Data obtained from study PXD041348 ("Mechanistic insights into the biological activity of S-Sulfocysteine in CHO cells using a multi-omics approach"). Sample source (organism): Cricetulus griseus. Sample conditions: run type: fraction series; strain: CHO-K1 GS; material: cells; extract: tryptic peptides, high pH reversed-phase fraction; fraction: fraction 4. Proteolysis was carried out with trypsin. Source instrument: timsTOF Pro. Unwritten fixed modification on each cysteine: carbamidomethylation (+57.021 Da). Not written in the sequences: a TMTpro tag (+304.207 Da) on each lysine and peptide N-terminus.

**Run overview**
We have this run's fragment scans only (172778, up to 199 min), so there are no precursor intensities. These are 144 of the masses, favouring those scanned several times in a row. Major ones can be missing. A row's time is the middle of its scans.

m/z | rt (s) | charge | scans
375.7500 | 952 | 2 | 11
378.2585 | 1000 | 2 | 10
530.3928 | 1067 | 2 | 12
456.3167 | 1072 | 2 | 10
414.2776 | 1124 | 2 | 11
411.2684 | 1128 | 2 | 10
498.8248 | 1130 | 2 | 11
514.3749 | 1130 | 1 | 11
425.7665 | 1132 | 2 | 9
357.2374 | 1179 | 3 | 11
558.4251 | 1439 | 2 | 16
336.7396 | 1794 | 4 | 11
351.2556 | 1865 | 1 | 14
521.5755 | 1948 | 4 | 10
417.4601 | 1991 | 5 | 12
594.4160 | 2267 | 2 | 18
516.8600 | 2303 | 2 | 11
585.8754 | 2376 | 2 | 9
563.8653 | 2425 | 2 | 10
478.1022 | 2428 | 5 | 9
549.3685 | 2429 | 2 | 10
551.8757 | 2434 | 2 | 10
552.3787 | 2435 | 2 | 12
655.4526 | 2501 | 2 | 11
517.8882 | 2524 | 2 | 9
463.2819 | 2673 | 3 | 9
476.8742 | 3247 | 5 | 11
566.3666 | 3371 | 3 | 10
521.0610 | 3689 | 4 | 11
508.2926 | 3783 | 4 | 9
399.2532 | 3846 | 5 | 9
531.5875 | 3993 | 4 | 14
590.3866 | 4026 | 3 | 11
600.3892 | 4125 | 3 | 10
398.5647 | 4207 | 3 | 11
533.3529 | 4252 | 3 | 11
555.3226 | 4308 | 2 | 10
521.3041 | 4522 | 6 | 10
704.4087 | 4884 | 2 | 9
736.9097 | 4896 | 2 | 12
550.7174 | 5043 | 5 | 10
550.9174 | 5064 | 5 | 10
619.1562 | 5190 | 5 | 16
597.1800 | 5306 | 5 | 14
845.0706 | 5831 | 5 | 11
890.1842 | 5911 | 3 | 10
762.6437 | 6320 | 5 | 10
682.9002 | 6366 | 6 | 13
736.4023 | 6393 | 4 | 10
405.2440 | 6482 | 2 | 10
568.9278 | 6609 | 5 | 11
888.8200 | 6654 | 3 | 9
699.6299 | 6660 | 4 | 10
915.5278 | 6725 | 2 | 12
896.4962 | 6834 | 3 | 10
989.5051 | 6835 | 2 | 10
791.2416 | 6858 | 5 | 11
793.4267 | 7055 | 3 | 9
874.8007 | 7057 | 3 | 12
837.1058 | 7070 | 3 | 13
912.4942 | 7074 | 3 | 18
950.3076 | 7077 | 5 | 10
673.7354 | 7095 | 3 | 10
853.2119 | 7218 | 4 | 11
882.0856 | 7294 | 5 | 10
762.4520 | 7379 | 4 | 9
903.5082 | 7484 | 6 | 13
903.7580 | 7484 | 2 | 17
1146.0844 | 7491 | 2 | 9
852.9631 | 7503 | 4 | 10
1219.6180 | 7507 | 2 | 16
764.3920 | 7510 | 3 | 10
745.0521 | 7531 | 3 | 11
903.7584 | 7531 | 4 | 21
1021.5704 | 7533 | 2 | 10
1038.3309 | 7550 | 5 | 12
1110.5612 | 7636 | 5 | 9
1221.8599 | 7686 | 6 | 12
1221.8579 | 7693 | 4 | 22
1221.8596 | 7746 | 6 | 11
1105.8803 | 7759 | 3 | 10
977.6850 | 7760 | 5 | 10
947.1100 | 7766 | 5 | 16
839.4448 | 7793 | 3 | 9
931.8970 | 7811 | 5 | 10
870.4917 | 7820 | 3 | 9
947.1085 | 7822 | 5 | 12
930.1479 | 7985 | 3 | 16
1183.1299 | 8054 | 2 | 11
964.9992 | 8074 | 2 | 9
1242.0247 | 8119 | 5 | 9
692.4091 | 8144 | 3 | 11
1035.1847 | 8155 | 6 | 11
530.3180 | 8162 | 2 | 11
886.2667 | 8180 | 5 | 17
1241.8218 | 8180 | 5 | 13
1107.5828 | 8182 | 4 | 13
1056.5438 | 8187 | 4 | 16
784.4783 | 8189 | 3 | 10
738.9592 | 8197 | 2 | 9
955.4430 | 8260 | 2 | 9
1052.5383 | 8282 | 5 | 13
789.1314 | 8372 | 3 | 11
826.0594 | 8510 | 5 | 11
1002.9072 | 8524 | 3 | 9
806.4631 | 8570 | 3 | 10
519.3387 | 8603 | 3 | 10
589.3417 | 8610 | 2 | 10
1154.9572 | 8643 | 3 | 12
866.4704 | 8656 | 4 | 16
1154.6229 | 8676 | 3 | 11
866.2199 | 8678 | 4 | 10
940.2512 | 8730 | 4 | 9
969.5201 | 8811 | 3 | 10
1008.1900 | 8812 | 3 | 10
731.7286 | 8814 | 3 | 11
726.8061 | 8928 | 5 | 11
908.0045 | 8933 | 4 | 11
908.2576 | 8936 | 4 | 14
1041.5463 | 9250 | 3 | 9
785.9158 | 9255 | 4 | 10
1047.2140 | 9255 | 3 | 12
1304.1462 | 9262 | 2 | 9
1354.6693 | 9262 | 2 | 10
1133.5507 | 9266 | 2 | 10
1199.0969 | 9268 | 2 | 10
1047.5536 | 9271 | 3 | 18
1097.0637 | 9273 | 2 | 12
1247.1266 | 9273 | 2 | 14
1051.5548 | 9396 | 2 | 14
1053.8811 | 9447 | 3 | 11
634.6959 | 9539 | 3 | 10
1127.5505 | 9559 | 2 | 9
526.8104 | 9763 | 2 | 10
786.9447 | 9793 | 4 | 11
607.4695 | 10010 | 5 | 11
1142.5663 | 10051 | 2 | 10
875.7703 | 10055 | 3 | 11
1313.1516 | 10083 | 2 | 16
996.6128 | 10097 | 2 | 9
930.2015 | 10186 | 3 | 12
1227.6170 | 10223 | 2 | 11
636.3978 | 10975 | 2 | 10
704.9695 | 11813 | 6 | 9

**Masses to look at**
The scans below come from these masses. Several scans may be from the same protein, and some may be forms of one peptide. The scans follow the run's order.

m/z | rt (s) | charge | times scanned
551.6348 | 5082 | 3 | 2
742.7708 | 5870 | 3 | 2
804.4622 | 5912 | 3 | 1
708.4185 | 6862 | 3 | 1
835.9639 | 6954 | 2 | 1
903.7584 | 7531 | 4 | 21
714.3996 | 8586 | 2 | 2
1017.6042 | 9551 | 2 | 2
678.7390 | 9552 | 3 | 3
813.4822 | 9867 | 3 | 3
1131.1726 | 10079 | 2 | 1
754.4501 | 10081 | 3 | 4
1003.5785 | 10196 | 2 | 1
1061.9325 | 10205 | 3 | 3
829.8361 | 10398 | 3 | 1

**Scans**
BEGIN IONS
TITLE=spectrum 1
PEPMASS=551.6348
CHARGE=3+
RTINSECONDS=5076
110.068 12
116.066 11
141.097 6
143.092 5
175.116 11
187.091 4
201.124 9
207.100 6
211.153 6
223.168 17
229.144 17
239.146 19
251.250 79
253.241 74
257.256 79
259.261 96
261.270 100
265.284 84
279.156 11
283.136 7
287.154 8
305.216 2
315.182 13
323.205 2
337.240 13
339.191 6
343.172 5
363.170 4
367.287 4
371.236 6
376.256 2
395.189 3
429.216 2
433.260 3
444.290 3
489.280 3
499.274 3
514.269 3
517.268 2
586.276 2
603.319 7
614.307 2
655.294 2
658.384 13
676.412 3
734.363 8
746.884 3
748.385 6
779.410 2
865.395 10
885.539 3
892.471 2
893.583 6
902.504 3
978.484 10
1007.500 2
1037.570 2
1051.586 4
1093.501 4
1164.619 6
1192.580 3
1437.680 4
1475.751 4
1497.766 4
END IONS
Plausible peptides: {"RVDLMMNVNTR": 0.90}
Source protein: Hydroxysteroid dehydrogenase-like protein 2 (I79_012714, G3HPK0)
Ions assigned:
- y1, 175.12
- y4, 489.28
- y5, 603.32
- y6, 734.36
- y7, 865.40
- y8, 978.48
- y9, 1093.50
- y10, 1192.58
- b7, 1164.62
- b3-NH3, 658.38
- b5-NH3, 902.50
- b6-NH3++, 517.27
- whole tag, 305.22

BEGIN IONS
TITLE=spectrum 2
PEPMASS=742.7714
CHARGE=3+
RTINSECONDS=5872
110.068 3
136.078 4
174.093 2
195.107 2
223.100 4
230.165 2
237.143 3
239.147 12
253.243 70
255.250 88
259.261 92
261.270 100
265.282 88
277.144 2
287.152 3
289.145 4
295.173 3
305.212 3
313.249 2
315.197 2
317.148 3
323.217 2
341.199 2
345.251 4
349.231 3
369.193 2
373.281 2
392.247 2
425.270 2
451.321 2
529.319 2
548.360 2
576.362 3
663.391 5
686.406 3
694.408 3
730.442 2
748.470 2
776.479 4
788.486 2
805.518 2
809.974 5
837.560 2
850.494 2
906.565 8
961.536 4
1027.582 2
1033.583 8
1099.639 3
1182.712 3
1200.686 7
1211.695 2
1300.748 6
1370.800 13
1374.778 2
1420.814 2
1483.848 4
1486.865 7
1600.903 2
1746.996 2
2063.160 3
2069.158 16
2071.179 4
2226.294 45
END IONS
Plausible peptides: {"SAISLTNTLDTPTKR": 0.80}
Source protein: Hydroxysteroid dehydrogenase-like protein 2 (I79_012714, G3HPK0), if the peptide is right
Ions assigned:
- y4, 805.52
- y5, 906.57
- b1, 392.25
- b3, 576.36
- b4, 663.39
- b5, 776.48
- y4-NH3, 788.49
- y13-NH3, 1747.00
- a3, 548.36
- p, 2226.29
- whole tag, 305.21

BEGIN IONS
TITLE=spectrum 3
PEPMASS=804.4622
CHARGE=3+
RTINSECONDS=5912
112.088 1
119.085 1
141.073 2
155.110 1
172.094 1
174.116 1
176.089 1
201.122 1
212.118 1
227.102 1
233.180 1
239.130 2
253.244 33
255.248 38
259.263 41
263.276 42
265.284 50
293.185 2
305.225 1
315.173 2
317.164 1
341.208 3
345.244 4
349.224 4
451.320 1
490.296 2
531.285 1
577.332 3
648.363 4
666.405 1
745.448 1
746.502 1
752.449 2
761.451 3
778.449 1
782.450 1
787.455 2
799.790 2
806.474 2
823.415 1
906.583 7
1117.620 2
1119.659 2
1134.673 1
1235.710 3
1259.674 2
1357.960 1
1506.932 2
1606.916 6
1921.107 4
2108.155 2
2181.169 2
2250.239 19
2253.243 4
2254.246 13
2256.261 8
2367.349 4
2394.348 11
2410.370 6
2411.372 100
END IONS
Plausible peptides: {"NASAISLTNTLDTPTKR": 0.90}
Source protein: Hydroxysteroid dehydrogenase-like protein 2 (I79_012714, G3HPK0)
Ions assigned:
- y5, 906.58
- y7, 1134.67
- y8, 1235.71
- y11++, 782.45
- b2, 490.30
- b3, 577.33
- b4, 648.36
- b5, 761.45
- b10-H2O, 1259.67
- p, 2411.37
- imm. R-NH3, 112.09

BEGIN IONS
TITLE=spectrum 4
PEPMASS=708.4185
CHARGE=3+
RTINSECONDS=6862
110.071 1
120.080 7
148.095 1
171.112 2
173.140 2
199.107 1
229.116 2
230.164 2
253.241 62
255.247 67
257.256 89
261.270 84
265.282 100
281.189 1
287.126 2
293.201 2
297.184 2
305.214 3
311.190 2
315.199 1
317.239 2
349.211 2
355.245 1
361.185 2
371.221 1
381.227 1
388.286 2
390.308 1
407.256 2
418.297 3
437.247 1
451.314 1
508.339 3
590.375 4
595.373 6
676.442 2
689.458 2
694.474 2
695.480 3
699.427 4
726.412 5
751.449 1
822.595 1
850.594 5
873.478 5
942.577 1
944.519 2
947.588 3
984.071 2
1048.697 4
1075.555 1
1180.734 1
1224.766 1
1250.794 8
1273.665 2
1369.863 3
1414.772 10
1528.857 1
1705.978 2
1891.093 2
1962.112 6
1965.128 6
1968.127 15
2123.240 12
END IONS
Plausible peptides: {"LKPTMAFMSGK": 0.90}
Source protein: Hydroxysteroid dehydrogenase-like protein 2 (I79_012714, G3HPK0)
Ions assigned:
- y1, 451.31
- y2, 508.34
- y3, 595.37
- y4, 726.41
- y5, 873.48
- y5++, 437.25
- y6, 944.52
- y7, 1075.56
- y9, 1273.67
- y10, 1705.98
- b1, 418.30
- b2, 850.59
- b4, 1048.70
- b5++, 590.38
- b6, 1250.79
- b7++, 699.43
- a1, 390.31
- a2, 822.60
- p, 2123.24
- imm. F, 120.08
- whole tag, 305.21

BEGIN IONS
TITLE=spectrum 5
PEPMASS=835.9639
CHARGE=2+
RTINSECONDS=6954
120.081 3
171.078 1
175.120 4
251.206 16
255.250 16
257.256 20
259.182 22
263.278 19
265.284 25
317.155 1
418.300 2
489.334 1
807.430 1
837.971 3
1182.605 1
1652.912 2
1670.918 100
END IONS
Plausible peptides: {"LAGCTIFITGASR": 0.90}
Source protein: Hydroxysteroid dehydrogenase-like protein 2 (I79_012714, G3HPK0)
Ions assigned:
- y1, 175.12
- y11, 1182.61
- b1, 418.30
- b2, 489.33
- b5, 807.43
- p, 1670.92
- imm. F, 120.08

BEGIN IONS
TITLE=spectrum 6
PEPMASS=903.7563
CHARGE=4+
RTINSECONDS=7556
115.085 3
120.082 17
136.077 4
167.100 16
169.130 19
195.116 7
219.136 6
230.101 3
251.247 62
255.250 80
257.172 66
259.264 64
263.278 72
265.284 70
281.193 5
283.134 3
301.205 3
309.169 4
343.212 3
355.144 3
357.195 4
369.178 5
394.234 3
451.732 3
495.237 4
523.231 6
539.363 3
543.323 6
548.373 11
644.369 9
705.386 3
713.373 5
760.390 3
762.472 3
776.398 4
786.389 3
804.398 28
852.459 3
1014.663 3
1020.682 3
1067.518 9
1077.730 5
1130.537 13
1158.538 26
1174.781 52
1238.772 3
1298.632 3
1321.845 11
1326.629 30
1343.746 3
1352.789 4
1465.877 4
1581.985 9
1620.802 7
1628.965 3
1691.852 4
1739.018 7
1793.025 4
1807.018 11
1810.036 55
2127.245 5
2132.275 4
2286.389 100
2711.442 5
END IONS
Plausible peptides: no confident match

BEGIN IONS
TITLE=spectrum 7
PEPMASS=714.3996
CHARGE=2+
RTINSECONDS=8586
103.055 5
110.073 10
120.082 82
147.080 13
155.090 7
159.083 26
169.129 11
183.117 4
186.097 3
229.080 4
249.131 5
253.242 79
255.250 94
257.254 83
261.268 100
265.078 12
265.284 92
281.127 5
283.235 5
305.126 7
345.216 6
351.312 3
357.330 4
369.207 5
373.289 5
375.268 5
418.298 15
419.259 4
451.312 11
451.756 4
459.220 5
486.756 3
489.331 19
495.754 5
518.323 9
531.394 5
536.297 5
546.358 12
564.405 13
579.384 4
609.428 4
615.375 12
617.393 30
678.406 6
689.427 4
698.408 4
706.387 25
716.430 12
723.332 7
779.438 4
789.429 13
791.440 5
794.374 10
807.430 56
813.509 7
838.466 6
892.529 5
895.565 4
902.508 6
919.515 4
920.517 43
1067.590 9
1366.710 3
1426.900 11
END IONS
Compared with scan 5, the neutral mass is about 243.13 Da lighter. Recurring here: scan 5's b1, b2 and b5.
Plausible peptides: {"LAGCTIFITGA": 0.99}
Source protein: Hydroxysteroid dehydrogenase-like protein 2 (I79_012714, G3HPK0)
Ions assigned:
- b1, 418.30
- b2, 489.33
- b3, 546.36
- b4, 706.39
- b5, 807.43
- b6, 920.52
- b7, 1067.59
- b5-H2O, 789.43
- b6-H2O, 902.51
- a5, 779.44
- a6, 892.53
- imm. F, 120.08

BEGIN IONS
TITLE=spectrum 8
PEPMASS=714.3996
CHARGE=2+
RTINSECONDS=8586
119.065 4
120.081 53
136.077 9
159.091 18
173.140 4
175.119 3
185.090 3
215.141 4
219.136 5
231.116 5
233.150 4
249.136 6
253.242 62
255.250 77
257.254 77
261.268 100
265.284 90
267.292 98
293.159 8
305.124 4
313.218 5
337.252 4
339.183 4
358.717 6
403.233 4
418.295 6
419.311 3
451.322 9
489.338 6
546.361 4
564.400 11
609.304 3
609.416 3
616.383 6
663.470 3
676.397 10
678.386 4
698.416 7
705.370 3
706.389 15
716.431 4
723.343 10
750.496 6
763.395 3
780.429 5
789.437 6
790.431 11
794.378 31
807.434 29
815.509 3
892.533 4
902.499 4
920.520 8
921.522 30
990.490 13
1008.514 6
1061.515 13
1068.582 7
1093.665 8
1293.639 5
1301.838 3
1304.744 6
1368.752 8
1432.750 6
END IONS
Same precursor as scan 7 and at about the same time. The peaks in common include that scan's b1, b2, b3, b4, b5 and b6.
Plausible peptides: {"LAGCTIFITGA": 0.65}
Source protein: Hydroxysteroid dehydrogenase-like protein 2 (I79_012714, G3HPK0), if the peptide is right
Ions assigned:
- b1, 418.30
- b2, 489.34
- b3, 546.36
- b4, 706.39
- b5, 807.43
- b6, 920.52
- b5-H2O, 789.44
- b6-H2O, 902.50
- imm. F, 120.08

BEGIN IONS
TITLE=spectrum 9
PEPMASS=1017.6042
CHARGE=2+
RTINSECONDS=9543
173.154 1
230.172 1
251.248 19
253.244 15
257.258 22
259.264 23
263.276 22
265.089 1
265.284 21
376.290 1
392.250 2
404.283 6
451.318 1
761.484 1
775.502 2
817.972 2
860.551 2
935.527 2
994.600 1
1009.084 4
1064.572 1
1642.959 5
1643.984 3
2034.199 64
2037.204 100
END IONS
Plausible peptides: {"SPFTPTEKSK": 0.75}
Ions assigned:
- y1, 451.32
- y9, 1642.96
- b1, 392.25
- b6, 935.53
- b7, 1064.57
- p-NH3++, 1009.08

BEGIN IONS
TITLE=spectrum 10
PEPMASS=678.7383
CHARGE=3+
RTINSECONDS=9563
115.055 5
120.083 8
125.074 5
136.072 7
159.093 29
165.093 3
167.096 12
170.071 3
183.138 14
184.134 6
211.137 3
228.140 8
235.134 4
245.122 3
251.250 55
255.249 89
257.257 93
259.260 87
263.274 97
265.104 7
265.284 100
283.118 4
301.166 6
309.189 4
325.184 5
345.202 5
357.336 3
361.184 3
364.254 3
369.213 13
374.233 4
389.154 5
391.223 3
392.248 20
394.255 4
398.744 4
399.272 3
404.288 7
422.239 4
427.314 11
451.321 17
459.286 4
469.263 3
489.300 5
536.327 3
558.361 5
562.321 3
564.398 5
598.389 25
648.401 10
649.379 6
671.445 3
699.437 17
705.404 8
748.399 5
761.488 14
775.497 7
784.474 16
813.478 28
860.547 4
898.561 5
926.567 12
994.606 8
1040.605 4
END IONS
Plausible peptides: {"SPPLNLNPLWFK": 0.99}
Source protein: Hydroxysteroid dehydrogenase-like protein 2 (I79_012714, G3HPK0)
Ions assigned:
- y1, 451.32
- y2, 598.39
- y3, 784.47
- y5, 994.61
- b1, 392.25
- b2, 489.30
- b4, 699.44
- b5, 813.48
- b6, 926.57
- b7, 1040.61
- a1, 364.25
- a3, 558.36
- a4, 671.45
- internal PPLN, 422.24
- imm. F, 120.08
- imm. W, 159.09

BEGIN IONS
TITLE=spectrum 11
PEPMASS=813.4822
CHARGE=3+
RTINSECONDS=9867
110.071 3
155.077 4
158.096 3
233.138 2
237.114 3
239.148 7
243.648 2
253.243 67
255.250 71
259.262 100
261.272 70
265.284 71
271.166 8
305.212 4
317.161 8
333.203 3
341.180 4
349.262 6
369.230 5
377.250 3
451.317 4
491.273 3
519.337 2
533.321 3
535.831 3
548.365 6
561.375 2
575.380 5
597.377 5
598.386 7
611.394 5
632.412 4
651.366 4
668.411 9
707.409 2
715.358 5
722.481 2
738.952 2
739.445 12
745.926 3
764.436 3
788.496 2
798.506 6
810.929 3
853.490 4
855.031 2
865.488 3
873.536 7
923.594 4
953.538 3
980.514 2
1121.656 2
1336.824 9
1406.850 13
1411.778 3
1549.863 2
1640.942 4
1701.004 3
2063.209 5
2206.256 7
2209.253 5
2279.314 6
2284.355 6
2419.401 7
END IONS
Plausible peptides: {"KADIIADAAYSIFK": 0.90}
Source protein: Hydroxysteroid dehydrogenase-like protein 2 (I79_012714, G3HPK0)
Ions assigned:
- y1, 451.32
- y2, 598.39
- y4, 798.51
- b3, 923.59
- b5++, 575.38
- b7++, 668.41
- b8, 1406.85
- b9++, 739.45
- b10, 1640.94
- whole tag, 305.21

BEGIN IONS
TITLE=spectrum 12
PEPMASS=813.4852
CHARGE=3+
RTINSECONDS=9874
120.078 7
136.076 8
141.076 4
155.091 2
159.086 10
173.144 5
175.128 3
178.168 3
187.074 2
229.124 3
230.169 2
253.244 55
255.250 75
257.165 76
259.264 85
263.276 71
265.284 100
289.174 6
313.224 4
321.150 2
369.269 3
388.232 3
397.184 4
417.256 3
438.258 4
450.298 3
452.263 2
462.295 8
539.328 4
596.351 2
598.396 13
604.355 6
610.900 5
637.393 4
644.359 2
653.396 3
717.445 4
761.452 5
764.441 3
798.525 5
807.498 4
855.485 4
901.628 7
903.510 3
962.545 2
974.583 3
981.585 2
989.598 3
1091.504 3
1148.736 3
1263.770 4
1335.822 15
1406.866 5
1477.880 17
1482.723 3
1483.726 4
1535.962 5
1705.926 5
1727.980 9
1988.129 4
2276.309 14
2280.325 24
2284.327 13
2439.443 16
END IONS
Plausible peptides: {"KADIIADAAYSIFK": 0.90}
Source protein: Hydroxysteroid dehydrogenase-like protein 2 (I79_012714, G3HPK0)
Ions assigned:
- y2, 598.40
- b1++, 369.27
- b3++, 462.30
- b6++, 610.90
- b7, 1335.82
- b8, 1406.87
- b9, 1477.88
- b11, 1727.98
- b13, 1988.13
- b11-H2O++, 855.49
- p-H2O+++, 807.50
- imm. F, 120.08
- imm. Y, 136.08

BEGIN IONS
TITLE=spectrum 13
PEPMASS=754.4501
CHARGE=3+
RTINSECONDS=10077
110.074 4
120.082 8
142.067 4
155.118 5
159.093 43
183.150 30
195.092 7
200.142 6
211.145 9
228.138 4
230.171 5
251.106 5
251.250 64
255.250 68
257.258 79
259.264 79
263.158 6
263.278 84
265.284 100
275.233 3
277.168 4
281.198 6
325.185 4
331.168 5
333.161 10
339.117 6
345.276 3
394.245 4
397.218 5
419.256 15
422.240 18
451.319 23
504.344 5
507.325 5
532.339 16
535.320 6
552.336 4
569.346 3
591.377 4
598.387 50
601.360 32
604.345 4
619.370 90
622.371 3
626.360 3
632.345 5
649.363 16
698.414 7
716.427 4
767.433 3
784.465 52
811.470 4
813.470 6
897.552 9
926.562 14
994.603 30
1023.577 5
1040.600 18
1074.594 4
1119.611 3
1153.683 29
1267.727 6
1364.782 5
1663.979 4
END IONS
Against scan 10, this peptide measures about 227.14 Da heavier. Recurring here: that scan's y1, y2, y3 and y5. Moved by the same mass: scan 10's b1 to 619.37 (b3 here), b2 to 716.43 (b4 here), b4 to 926.56 (b6 here), b5 to 1040.60 (b7 here), b6 to 1153.68 (b8 here).
Plausible peptides: {"NLSPPLNLNPLWFK": 0.99}
Source protein: Hydroxysteroid dehydrogenase-like protein 2 (I79_012714, G3HPK0)
Ions assigned:
- y1, 451.32
- y2, 598.39
- y3, 784.47
- y4, 897.55
- y5, 994.60
- b1, 419.26
- b2, 532.34
- b3, 619.37
- b4, 716.43
- b5, 813.47
- b6, 926.56
- b7, 1040.60
- b8, 1153.68
- b9, 1267.73
- b10, 1364.78
- y3-NH3, 767.43
- b3-H2O, 601.36
- b4-H2O, 698.41
- b7-NH3, 1023.58
- a2, 504.34
- a3, 591.38
- internal PL-CO, 183.15
- internal PL, 211.15
- internal PLN, 325.19
- internal PPLN, 422.24
- internal PPLNL, 535.32
- internal PPLNLN, 649.36
- imm. F, 120.08
- imm. W, 159.09

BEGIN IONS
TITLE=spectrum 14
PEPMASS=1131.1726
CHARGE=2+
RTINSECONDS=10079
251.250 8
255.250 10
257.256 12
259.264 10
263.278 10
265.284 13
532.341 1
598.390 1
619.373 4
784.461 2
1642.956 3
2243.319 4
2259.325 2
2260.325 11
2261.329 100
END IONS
The same neutral mass as scan 13, in a different charge state and at about the same time. Recurring here: scan 13's b2, b3, y2 and y3.
Plausible peptides: {"NLSPPLNLNPLWFK": 0.90}
Source protein: Hydroxysteroid dehydrogenase-like protein 2 (I79_012714, G3HPK0)
Ions assigned:
- y2, 598.39
- y3, 784.46
- y11, 1642.96
- b2, 532.34
- b3, 619.37
- p, 2261.33

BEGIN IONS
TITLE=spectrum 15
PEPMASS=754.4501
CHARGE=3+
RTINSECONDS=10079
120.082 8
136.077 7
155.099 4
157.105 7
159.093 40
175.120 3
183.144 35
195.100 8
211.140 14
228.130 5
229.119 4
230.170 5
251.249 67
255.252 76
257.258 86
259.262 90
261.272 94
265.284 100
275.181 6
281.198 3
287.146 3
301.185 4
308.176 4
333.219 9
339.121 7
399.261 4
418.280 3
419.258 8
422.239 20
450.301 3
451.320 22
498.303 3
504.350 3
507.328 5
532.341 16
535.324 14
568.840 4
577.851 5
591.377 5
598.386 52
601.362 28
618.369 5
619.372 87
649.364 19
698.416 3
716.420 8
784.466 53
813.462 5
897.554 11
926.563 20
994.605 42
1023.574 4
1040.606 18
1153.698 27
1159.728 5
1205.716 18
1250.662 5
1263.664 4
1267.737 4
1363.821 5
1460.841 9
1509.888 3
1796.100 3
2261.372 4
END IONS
Same precursor as scan 13 and at about the same time. The peaks in common include that scan's b7, b8, b9, y1, y2, y3, y4 and y5.
Plausible peptides: {"NLSPPLNLNPLWFK": 0.99}
Source protein: Hydroxysteroid dehydrogenase-like protein 2 (I79_012714, G3HPK0)
Ions assigned:
- y1, 451.32
- y2, 598.39
- y3, 784.47
- y4, 897.55
- y5, 994.61
- b1, 419.26
- b2, 532.34
- b3, 619.37
- b4, 716.42
- b6, 926.56
- b7, 1040.61
- b8, 1153.70
- b9, 1267.74
- y11-NH3++, 813.46
- b3-H2O, 601.36
- b4-H2O, 698.42
- b7-NH3, 1023.57
- b11-NH3, 1460.84
- a2, 504.35
- a3, 591.38
- internal PPLN, 422.24
- internal PPLNL, 535.32
- internal PPLNLN, 649.36
- imm. F, 120.08
- imm. W, 159.09

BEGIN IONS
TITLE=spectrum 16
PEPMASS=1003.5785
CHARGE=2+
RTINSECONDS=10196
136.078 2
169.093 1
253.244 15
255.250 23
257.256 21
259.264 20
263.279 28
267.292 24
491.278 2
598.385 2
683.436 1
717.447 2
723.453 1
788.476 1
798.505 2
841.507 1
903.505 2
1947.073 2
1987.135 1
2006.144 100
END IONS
Plausible peptides: {"ADIIADAAYSIFK": 0.90}
Source protein: Hydroxysteroid dehydrogenase-like protein 2 (I79_012714, G3HPK0)
Ions assigned:
- y2, 598.39
- y4, 798.51
- b2, 491.28
- b4, 717.45
- b5, 788.48
- b6, 903.51
- p, 2006.14
- imm. Y, 136.08

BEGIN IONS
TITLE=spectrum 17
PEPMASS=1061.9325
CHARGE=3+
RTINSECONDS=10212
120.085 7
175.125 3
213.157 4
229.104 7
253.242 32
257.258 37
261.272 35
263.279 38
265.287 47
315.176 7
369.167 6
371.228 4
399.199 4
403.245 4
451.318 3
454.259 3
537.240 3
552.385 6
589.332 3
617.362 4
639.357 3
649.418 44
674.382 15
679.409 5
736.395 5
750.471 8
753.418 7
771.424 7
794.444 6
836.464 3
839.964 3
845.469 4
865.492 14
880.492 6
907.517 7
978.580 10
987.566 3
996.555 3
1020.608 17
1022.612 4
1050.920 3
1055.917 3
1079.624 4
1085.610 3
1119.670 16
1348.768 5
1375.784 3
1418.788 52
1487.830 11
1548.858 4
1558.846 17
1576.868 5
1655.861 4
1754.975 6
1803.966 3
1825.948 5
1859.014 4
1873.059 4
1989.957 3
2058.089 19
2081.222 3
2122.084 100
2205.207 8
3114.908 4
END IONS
Plausible peptides: {"FGGIDILVNNASAISLTNTLDTPTK": 0.99}
Source protein: Hydroxysteroid dehydrogenase-like protein 2 (I79_012714, G3HPK0)
Ions assigned:
- y1, 451.32
- y3, 649.42
- y4, 750.47
- y5, 865.49
- y6, 978.58
- y7, 1079.62
- b4, 679.41
- b5, 794.44
- b6, 907.52
- b7, 1020.61
- b8, 1119.67
- b11, 1418.79
- b13, 1576.87
- b12-H2O, 1487.83
- b13-H2O, 1558.85
- a13, 1548.86
- p-H2O+++, 1055.92
- internal VNNA, 399.20

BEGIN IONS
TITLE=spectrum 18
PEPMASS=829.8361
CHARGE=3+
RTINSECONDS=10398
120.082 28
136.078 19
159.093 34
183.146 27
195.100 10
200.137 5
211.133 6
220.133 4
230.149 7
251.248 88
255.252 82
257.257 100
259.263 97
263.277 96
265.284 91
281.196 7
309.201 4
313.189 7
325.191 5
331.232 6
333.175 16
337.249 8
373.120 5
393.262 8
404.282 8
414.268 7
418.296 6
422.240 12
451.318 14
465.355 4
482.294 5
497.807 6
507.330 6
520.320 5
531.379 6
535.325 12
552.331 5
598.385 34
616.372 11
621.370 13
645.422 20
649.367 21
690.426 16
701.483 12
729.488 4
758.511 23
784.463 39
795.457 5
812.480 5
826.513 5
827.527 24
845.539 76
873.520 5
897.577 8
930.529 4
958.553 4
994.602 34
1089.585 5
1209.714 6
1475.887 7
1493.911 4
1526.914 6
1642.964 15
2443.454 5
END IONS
Against scan 14, this peptide measures about 226.16 Da heavier. The peaks in common include scan 14's y2, y3 and y11. Shifted by that mass: scan 14's b2 to 758.51 (b4 here), b3 to 845.54 (b5 here).
Plausible peptides: {"ILNLSPPLNLNPLWFK": 0.99}
Source protein: Hydroxysteroid dehydrogenase-like protein 2 (I79_012714, G3HPK0)
Ions assigned:
- y1, 451.32
- y2, 598.39
- y3, 784.46
- y5, 994.60
- y5++, 497.81
- y11, 1642.96
- b1, 418.30
- b2, 531.38
- b3, 645.42
- b4, 758.51
- b5, 845.54
- b11, 1493.91
- b5-H2O, 827.53
- b11-H2O, 1475.89
- internal PPLN, 422.24
- internal PPLNL, 535.33
- internal PPLNLN, 649.37
- imm. F, 120.08
- imm. W, 159.09

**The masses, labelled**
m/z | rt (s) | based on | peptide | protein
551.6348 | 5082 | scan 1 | RVDLMMNVNTR | Hydroxysteroid dehydrogenase-like protein 2 (G3HPK0)
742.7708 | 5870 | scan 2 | SAISLTNTLDTPTKR (uncertain) | Hydroxysteroid dehydrogenase-like protein 2 (G3HPK0), if the peptide is right
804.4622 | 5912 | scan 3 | NASAISLTNTLDTPTKR | Hydroxysteroid dehydrogenase-like protein 2 (G3HPK0)
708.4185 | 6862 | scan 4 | LKPTMAFMSGK | Hydroxysteroid dehydrogenase-like protein 2 (G3HPK0)
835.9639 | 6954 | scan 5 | LAGCTIFITGASR | Hydroxysteroid dehydrogenase-like protein 2 (G3HPK0)
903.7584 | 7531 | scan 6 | unknown | -
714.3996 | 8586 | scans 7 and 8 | LAGCTIFITGA | Hydroxysteroid dehydrogenase-like protein 2 (G3HPK0)
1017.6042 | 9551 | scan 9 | SPFTPTEKSK (uncertain) | -
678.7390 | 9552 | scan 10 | SPPLNLNPLWFK | Hydroxysteroid dehydrogenase-like protein 2 (G3HPK0)
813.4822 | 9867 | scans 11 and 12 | KADIIADAAYSIFK | Hydroxysteroid dehydrogenase-like protein 2 (G3HPK0)
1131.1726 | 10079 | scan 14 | NLSPPLNLNPLWFK | Hydroxysteroid dehydrogenase-like protein 2 (G3HPK0)
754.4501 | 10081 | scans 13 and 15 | NLSPPLNLNPLWFK | Hydroxysteroid dehydrogenase-like protein 2 (G3HPK0)
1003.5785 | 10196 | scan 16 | ADIIADAAYSIFK | Hydroxysteroid dehydrogenase-like protein 2 (G3HPK0)
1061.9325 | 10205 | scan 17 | FGGIDILVNNASAISLTNTLDTPTK | Hydroxysteroid dehydrogenase-like protein 2 (G3HPK0)
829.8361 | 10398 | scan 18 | ILNLSPPLNLNPLWFK | Hydroxysteroid dehydrogenase-like protein 2 (G3HPK0)

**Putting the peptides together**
- Scans 1, 3, 4, 5, 7, 10, 11, 12, 13, 14, 15, 16, 17 and 18: 11 peptides of Hydroxysteroid dehydrogenase-like protein 2 (I79_012714, G3HPK0). These scans cover residues 8-20, 92-127, 148-163, 220-233 and 481-491 of its 515 residues. Scans 2 and 8 may belong here too.